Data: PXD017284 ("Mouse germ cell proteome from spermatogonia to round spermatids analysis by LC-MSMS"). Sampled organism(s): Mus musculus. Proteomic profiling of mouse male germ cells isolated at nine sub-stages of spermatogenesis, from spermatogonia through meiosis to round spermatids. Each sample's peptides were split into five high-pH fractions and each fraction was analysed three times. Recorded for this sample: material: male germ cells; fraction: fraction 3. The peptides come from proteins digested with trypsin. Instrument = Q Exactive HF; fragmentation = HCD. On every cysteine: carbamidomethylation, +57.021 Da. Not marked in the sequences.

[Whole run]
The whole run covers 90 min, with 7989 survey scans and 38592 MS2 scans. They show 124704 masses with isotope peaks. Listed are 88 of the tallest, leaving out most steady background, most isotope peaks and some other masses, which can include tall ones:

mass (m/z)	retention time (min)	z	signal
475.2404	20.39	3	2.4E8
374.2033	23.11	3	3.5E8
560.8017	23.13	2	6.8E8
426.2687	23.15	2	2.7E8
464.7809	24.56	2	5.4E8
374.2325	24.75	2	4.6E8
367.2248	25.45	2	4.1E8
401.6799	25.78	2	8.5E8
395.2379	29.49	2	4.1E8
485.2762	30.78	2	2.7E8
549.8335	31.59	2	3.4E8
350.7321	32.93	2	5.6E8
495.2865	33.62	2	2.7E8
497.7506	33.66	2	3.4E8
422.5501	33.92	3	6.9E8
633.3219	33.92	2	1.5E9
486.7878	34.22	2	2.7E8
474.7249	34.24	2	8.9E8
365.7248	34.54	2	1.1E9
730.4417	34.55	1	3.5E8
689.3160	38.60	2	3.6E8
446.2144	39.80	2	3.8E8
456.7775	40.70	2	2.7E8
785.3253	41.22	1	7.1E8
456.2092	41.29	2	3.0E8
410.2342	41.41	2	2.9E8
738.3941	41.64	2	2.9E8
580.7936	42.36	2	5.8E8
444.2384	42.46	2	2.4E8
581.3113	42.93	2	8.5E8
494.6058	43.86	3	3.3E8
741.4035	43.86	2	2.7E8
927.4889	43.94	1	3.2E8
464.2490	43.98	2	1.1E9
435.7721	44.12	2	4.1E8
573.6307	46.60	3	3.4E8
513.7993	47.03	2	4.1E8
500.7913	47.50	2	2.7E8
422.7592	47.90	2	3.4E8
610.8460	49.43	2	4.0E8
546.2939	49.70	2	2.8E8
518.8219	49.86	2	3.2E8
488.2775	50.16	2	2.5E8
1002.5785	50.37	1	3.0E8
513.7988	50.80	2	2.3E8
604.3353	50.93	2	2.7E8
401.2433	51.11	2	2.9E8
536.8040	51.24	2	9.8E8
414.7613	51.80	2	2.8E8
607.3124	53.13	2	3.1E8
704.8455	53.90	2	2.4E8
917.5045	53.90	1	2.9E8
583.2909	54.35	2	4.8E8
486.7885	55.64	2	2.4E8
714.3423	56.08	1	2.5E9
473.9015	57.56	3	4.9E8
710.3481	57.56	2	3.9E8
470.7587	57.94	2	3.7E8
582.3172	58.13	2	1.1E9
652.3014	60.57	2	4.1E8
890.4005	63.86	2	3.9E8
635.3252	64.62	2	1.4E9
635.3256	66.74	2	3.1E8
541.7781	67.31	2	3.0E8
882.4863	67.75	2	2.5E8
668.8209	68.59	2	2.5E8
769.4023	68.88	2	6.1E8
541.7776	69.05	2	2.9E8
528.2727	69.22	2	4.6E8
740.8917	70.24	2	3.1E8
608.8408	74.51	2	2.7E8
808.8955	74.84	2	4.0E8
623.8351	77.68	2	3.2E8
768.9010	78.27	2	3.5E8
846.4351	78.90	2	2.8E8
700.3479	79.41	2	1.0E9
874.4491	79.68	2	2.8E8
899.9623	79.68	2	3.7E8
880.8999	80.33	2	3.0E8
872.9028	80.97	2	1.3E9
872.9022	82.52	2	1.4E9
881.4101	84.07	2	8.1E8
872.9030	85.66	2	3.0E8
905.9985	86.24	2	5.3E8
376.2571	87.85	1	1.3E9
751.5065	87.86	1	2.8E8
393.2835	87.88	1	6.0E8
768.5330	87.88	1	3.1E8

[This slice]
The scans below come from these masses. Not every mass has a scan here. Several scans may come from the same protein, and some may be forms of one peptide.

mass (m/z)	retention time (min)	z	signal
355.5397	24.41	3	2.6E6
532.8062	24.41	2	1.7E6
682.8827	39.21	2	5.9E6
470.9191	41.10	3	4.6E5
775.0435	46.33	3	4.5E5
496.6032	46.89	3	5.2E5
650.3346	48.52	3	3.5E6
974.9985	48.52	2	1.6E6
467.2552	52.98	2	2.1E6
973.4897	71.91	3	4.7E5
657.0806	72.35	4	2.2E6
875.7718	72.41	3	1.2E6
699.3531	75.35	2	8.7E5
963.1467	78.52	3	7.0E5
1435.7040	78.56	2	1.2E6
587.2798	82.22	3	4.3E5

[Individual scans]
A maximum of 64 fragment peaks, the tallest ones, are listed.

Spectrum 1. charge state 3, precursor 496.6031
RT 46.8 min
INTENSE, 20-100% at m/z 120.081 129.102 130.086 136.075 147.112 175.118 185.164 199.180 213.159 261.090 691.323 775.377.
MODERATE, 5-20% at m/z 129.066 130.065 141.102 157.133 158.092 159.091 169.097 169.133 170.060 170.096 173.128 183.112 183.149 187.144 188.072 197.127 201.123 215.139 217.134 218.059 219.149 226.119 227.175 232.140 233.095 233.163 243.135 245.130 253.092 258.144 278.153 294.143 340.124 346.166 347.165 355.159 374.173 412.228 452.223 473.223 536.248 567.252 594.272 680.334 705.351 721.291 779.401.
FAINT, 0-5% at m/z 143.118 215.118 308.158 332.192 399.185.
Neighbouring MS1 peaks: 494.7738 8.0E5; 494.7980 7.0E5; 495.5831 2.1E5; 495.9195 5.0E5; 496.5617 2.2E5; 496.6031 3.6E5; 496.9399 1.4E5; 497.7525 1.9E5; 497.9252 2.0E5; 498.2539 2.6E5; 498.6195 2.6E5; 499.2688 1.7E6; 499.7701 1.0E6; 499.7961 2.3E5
Explained peaks:
- 199.18: a2
- 129.10: y1-H2O
- 147.11: y1
- 775.38: y6
- 130.09: y1-NH3
- 227.18: b2
- 412.23: y3
- 258.14: y2-NH3
Proposed peptides:
#1 LLMEIIPEHHQK (strong, 90%)
From: Exocyst complex component 7 (Exoc7, O35250)

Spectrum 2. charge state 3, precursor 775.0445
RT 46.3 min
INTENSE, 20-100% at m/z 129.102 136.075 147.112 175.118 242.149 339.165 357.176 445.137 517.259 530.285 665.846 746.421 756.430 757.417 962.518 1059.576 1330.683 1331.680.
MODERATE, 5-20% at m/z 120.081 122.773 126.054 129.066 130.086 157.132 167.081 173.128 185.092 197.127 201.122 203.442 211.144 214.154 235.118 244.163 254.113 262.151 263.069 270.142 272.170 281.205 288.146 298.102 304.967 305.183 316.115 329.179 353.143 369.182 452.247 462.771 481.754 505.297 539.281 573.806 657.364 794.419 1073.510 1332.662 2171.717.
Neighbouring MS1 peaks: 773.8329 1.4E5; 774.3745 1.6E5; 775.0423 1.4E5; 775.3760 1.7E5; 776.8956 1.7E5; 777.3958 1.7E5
Explained peaks:
- 530.29: y10^2
- 175.12: y1
- 665.85: y13^2
- 1059.58: y10
- 1331.68: y13 M+1
- 445.14: b4-H2O
- 1330.68: y13
- 962.52: y9
- 794.42: y7
- 657.36: y6
- 329.18: int. SIQ
- 573.81: y11^2
- 481.75: y9^2
- 298.10: b3-H2O
- 316.12: b3
Proposed peptides:
#1 EADM[+15.9949]SSIQIPSSPPAHGSPQLR as its M+2 isotope (strong, 90%)
From: Serine/threonine-protein phosphatase 6 regulatory subunit 1 (Ppp6r1, Q7TSI3)

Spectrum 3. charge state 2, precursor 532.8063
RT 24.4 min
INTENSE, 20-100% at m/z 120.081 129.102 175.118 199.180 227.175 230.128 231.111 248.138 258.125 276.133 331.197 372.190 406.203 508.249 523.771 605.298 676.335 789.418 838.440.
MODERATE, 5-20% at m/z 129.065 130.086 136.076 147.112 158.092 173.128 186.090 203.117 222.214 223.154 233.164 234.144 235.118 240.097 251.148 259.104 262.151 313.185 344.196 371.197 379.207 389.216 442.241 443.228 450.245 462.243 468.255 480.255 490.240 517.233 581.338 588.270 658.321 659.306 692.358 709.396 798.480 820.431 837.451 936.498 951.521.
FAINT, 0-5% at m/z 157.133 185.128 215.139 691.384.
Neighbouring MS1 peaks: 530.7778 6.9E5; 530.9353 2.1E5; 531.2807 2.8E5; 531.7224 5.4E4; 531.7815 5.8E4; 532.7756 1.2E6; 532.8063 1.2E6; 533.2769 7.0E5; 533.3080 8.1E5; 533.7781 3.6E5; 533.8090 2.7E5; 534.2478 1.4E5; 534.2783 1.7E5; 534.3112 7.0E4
Explained peaks:
- 199.18: a2
- 331.20: y3
- 838.44: y7
- 129.10: y1-H2O
- 508.25: int. EQIH
- 227.18: b2
- 147.11: y1
- 468.26: y4
- 450.25: y4-H2O
- 820.43: y7-H2O
- 234.14: y2
- 130.09: y1-NH3
- 379.21: int. QIH
- 581.34: y5
- 951.52: y8
- 709.40: y6
- 313.19: y3-H2O
- 691.38: y6-H2O
Proposed peptides:
#1 LIEQIHPSK (very strong, 99%)
From: Serine/threonine-protein phosphatase 6 regulatory subunit 1 (Ppp6r1, Q7TSI3)
Likely co-fragmented peptide: QFIAAQGSSR, 2+, precursor 532.78. Ions: y1 175.12, y2 262.15, b2 276.13, b3 389.22, y4 406.20, y6 605.30, y7 676.34, y8 789.42

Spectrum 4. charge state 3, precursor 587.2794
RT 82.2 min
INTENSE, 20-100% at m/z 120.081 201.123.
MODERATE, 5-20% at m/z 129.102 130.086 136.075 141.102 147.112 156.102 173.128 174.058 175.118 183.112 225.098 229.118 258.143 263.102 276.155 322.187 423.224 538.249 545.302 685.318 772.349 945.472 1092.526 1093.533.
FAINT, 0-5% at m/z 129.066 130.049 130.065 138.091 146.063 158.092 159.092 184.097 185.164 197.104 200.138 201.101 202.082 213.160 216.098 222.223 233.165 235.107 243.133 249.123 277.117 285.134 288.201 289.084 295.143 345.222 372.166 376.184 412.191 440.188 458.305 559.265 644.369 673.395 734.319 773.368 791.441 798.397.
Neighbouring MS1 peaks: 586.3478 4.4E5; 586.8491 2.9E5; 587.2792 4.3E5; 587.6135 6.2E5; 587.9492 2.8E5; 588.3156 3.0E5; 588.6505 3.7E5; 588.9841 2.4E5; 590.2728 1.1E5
Explained peaks:
- 201.12: a2
- 120.08: imm. F
- 147.11: y1
- 129.10: y1-H2O
- 130.09: y1-NH3
- 423.22: y3
- 685.32: y5
- 258.14: y2-H2O
- 229.12: b2
- 538.25: y4
- 945.47: y7
- 263.10: int. FD
- 225.10: int. SH
- 1093.53: y8 M+1
- 276.16: y2
- 1092.53: y8
- 798.40: y6
- 440.19: int. TNSH
- 277.12: int. FE
- 235.11: int. FD-CO
- 197.10: int. SH-CO
- 285.13: int. HF
- 216.10: int. TN
- 249.12: int. FE-CO
- 202.08: int. NS
- 376.18: int. LFD
- 372.17: int. SHF
- 295.14: int. FF
Proposed peptides:
#1 DLTNSHFFLFDFEK (very strong, 99%)
From: Ribosomal RNA-processing protein 8 (Rrp8, Q9DB85)

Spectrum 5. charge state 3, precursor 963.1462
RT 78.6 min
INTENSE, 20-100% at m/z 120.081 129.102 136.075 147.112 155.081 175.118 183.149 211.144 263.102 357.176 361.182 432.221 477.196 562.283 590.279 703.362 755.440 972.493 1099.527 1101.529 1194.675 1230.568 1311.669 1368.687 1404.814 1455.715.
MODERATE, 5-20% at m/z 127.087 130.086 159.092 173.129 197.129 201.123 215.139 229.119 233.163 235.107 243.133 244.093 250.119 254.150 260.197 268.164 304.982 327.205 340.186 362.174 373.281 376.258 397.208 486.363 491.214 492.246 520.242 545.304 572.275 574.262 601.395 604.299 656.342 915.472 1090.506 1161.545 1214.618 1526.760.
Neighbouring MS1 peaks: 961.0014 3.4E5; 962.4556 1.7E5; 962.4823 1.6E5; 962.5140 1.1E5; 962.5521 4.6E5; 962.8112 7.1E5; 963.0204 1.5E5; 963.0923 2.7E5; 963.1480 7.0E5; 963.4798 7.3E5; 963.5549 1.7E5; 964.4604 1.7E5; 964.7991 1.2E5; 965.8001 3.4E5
Explained peaks:
- 972.49: y9
- 755.44: y7
- 1101.53: y10
- 155.08: b2
- 1311.67: y12
- 175.12: y1
- 432.22: y4
- 1455.72: y14
- 1099.53: b12
- 361.18: y3
- 1368.69: y13
- 254.15: b3
- 656.34: y12^2
- 915.47: y8
- 340.19: int. PIE
- 127.09: a2
- 545.30: y5
- 1526.76: y15
- 1214.62: y11
- 268.16: int. GPI
- 397.21: int. GPIE
Proposed peptides:
#1 GPVPSTSGLSSEM[+15.9949]LASGPIEGCPLLAGER as its M+2 isotope (strong, 90%)
From: Ubiquitin carboxyl-terminal hydrolase 19 (Usp19, Q3UJD6)

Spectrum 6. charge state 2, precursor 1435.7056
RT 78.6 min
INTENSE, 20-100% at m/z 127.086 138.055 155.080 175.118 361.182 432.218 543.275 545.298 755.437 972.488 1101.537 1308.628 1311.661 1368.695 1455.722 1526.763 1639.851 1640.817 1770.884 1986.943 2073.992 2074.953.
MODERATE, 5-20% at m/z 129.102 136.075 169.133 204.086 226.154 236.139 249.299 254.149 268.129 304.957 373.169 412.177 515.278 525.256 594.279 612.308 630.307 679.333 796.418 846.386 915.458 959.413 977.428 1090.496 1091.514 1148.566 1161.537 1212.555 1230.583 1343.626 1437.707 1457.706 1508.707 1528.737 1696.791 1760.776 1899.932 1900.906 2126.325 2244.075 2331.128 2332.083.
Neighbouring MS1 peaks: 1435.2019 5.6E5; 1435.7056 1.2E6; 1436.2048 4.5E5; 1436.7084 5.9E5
Explained peaks:
- 1526.76: y15
- 1455.72: y14
- 1368.70: y13
- 972.49: y9
- 755.44: y7
- 432.22: y4
- 2073.99: y20
- 1311.66: y12
- 1101.54: y10
- 175.12: y1
- 361.18: y3
- 155.08: b2
- 1639.85: y16
- 1770.88: y17
- 1986.94: y19
- 127.09: a2
- 543.28: int. PSTSGL
- 1308.63: y26^2
- 545.30: y5
- 796.42: b9
- 2244.08: y22
- 1899.93: y18
- 254.15: b3
- 1343.63: b14
- 2331.13: y23
- 226.15: a3
- 236.14: b3-H2O
- 373.17: int. PSTS
- 1230.58: b13
- 915.46: y8
- 1212.56: b13-H2O
- 1437.71: y14-H2O
Proposed peptides:
#1 GPVPSTSGLSSEMLASGPIEGCPLLAGER as its M+1 isotope (very strong, 99%)
From: Ubiquitin carboxyl-terminal hydrolase 19 (Usp19, Q3UJD6)

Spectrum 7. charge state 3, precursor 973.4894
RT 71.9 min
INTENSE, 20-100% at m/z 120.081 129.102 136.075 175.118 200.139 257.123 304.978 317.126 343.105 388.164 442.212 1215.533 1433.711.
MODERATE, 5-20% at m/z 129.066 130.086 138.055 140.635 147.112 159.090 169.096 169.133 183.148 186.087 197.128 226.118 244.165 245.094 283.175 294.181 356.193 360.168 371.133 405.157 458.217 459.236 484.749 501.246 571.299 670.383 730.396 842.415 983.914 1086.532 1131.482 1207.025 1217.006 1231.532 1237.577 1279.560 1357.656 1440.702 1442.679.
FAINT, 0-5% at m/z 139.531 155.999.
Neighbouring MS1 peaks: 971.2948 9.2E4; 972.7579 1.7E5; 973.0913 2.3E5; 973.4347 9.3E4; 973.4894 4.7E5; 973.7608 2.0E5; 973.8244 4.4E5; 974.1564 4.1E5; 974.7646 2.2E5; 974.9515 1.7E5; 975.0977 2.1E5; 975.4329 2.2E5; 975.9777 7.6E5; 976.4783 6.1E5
Explained peaks:
- 129.10: y1-H2O
- 1433.71: y13
- 200.14: b2
- 442.21: int. CPLA
- 136.08: imm. Y
- 147.11: y1
- 1357.66: b13
- 670.38: b6
- 571.30: b5
- 1237.58: y11
- 730.40: y7
- 1086.53: b10
- 458.22: b4
- 130.09: y1-NH3
- 842.42: b8
Proposed peptides:
#1 KAEEIVN[+0.9840]GMIEAAKPVYTQDCPLAAAK (strong, 85%)
#2 another sequence or form (very weak, 15%)
From: Alanine--tRNA ligase, cytoplasmic (Aars1, Q8BGQ7)

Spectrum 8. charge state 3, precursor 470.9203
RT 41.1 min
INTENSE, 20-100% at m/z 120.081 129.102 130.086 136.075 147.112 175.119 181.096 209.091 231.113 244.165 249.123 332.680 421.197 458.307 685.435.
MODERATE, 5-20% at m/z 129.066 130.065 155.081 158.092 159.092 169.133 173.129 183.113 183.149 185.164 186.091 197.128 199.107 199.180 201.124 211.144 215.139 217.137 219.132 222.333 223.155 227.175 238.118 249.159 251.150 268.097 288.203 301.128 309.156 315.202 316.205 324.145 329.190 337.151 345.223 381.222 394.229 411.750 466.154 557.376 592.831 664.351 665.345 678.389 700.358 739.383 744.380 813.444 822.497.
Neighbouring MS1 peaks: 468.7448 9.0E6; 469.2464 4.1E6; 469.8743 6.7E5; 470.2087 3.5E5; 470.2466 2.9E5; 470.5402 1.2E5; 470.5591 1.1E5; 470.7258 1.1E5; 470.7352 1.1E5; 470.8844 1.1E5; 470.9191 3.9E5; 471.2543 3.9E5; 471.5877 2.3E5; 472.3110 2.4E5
Explained peaks:
- 136.08: imm. Y
- 175.12: y1
- 209.09: b2-H2O
- 685.44: y6
- 458.31: y4
- 411.75: y7^2
- 557.38: y5
- 158.09: y1-NH3
- 822.50: y7
- 288.20: y2
- 592.83: y11^2
- 199.11: a2
- 337.15: b4-H2O
Proposed peptides:
#1 EPGAAYHQVGLLR (very strong, 99%)
From: tRNA-specific adenosine deaminase 1 (Adat1, Q9JHI2)

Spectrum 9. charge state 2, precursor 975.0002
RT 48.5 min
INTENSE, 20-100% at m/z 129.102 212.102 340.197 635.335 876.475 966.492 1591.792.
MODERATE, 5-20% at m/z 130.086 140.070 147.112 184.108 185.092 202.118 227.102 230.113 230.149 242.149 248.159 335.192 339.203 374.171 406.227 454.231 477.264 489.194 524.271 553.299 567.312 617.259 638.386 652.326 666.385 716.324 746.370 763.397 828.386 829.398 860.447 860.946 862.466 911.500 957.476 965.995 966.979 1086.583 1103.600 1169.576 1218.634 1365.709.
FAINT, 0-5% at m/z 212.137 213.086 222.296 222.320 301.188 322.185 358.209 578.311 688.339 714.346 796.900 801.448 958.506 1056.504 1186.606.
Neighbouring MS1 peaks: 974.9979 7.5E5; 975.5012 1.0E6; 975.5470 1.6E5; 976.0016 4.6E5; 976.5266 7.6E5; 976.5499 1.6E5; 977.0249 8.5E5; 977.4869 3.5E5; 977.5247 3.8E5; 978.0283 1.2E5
Explained peaks:
- 129.10: y1-H2O
- 1591.79: y15
- 966.49: prec-NH3^2
- 212.10: b2-H2O
- 340.20: b3-H2O
- 635.34: y7
- 876.48: y9
- 335.19: y3
- 147.11: y1
- 406.23: y4
- 230.11: b2
- 230.15: y2-H2O
- 248.16: y2
- 716.32: int. PEFDQV
- 763.40: y8
- 227.10: int. PE
- 966.00: prec-H2O^2
- 489.19: int. PEFD
- 477.26: y5
- 860.95: y16^2 M+1
- 1103.60: y11
- 1218.63: y12
- 1365.71: y13
- 202.12: a2
- 242.15: int. LQ
- 746.37: y8-NH3
- 860.45: y16^2
- 374.17: int. PEF
- 617.26: int. PEFDQ
- 1086.58: y11-NH3
- 1169.58: b10-NH3
- 130.09: y1-NH3
- 828.39: b7-H2O
- 578.31: y6
- 1186.61: b10
- 358.21: b3
- 213.09: b2-NH3
- 714.35: b6-NH3
- 1056.50: b9-NH3
Proposed peptides:
#1 QTKPEFDQVLQGTAASTK (very strong, 99%)
From: Exocyst complex component 7 (Exoc7, O35250)

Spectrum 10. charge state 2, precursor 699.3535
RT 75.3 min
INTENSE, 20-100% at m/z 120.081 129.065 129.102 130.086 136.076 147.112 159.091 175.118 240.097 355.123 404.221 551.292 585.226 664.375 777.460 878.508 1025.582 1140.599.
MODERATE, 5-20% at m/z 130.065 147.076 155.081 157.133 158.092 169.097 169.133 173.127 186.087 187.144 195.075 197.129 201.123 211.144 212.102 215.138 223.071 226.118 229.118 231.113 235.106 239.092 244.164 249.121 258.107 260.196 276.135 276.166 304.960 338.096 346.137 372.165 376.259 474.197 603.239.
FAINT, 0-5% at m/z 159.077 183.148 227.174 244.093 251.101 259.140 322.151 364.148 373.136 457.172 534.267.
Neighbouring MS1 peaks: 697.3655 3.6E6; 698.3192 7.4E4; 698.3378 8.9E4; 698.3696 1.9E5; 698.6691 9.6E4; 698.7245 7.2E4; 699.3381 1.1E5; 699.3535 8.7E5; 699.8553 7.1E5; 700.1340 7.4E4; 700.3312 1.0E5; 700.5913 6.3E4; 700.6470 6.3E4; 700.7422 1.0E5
Explained peaks:
- 120.08: imm. F
- 551.29: y4
- 240.10: b2-H2O
- 878.51: y7
- 664.38: y5
- 777.46: y6
- 355.12: b3-H2O
- 1140.60: y9
- 175.12: y1
- 1025.58: y8
- 404.22: y3
- 346.14: int. DFT-H2O
- 603.24: b5-H2O
- 215.14: int. TL
- 276.17: y2
- 187.14: int. TL-CO
- 249.12: int. FT
- 231.11: int. FT-H2O
- 258.11: b2
- 197.13: int. TL-H2O
- 276.14: int. FQ
- 158.09: y1-NH3
- 259.14: y2-NH3
- 364.15: int. DFT
- 534.27: y4-NH3
- 373.14: b3
- 244.09: int. QD
- 227.17: int. LI
Proposed peptides:
#1 EQDFTLIFQTR (very strong, 99%)
From: Ubiquitin carboxyl-terminal hydrolase 19 (Usp19, Q3UJD6)

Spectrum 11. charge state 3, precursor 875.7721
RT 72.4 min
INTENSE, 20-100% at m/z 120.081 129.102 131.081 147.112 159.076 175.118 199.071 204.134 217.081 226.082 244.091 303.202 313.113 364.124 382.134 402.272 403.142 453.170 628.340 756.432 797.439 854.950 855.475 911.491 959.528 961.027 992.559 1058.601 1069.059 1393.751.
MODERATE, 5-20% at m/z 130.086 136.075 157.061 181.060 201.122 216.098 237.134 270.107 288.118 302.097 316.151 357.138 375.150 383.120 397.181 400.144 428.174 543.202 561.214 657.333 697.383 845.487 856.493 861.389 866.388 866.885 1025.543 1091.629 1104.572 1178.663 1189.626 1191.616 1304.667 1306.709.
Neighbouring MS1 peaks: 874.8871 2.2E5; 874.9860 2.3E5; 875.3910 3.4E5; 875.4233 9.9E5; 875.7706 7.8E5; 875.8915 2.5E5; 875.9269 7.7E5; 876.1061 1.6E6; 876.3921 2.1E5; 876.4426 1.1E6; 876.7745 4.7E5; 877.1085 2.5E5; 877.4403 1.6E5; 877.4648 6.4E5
Explained peaks:
- 628.34: y5
- 756.43: y6
- 911.49: y16^2
- 992.56: y8
- 226.08: b2-H2O
- 1069.06: y19^2
- 854.95: y15^2
- 797.44: y14^2
- 217.08: int. SE
- 313.11: b3-H2O
- 961.03: y17^2
- 175.12: y1
- 244.09: b2
- 1393.75: y12
- 199.07: int. SE-H2O
- 1178.66: y10
- 316.15: int. SEV
- 288.12: int. ASE
- 697.38: y12^2
- 1025.54: y18^2
- 216.10: a2
- 1104.57: y20^2
- 270.11: int. ASE-H2O
- 400.14: b4-H2O
- 1306.71: y11
- 201.12: int. SL
- 237.13: int. VH
- 1191.62: y22^2
- 1091.63: y9
Proposed peptides:
#1 ENSSASEVLDSLSQSVHVKPENLR (very strong, 99%)
From: Ubiquitin carboxyl-terminal hydrolase 19 (Usp19, Q3UJD6)
Likely co-fragmented peptide: SATDADMVNSGWLVVGK, 2+, precursor 875.42. Ions: y1 147.11, b2 159.08, y2 204.13, y3 303.20, b4 375.15, y4 402.27, b6 561.21, y8 845.49, y9 959.53, y10 1058.60, y12 1304.67

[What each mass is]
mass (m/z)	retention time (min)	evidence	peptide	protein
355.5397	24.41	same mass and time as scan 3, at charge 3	LIEQIHPSK	Ppp6r1
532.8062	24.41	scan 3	LIEQIHPSK	Ppp6r1
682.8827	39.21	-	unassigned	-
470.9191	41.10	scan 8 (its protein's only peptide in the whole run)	EPGAAYHQVGLLR	Adat1 (rests on one peptide)
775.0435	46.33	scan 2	EADM[+15.9949]SSIQIPSSPPAHGSPQLR as its M+2 isotope	Ppp6r1
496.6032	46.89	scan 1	LLMEIIPEHHQK	Exoc7
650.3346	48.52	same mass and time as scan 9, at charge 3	QTKPEFDQVLQGTAASTK	Exoc7
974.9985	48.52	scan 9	QTKPEFDQVLQGTAASTK	Exoc7
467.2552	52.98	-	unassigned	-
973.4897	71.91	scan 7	KAEEIVN[+0.9840]GMIEAAKPVYTQDCPLAAAK	Aars1
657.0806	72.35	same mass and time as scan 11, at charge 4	ENSSASEVLDSLSQSVHVKPENLR	Usp19
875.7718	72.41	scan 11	ENSSASEVLDSLSQSVHVKPENLR	Usp19
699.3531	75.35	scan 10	EQDFTLIFQTR	Usp19
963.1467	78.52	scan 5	GPVPSTSGLSSEM[+15.9949]LASGPIEGCPLLAGER as its M+2 isotope	Usp19
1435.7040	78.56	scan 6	GPVPSTSGLSSEMLASGPIEGCPLLAGER as its M+1 isotope	Usp19
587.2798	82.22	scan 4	DLTNSHFFLFDFEK	Rrp8

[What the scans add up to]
- Scans 1 and 9: 2 peptides of Exocyst complex component 7 (Exoc7, O35250). These scans cover residues 330-341 and 390-407 of its 697 residues.
- Scans 2 and 3: 2 peptides of Serine/threonine-protein phosphatase 6 regulatory subunit 1 (Ppp6r1, Q7TSI3). These scans cover residues 195-203 and 728-749 of its 856 residues.
- Scans 5, 6, 10 and 11: 3 peptides of Ubiquitin carboxyl-terminal hydrolase 19 (Usp19, Q3UJD6). These scans cover residues 357-367, 748-771 and 978-1006 of its 1360 residues.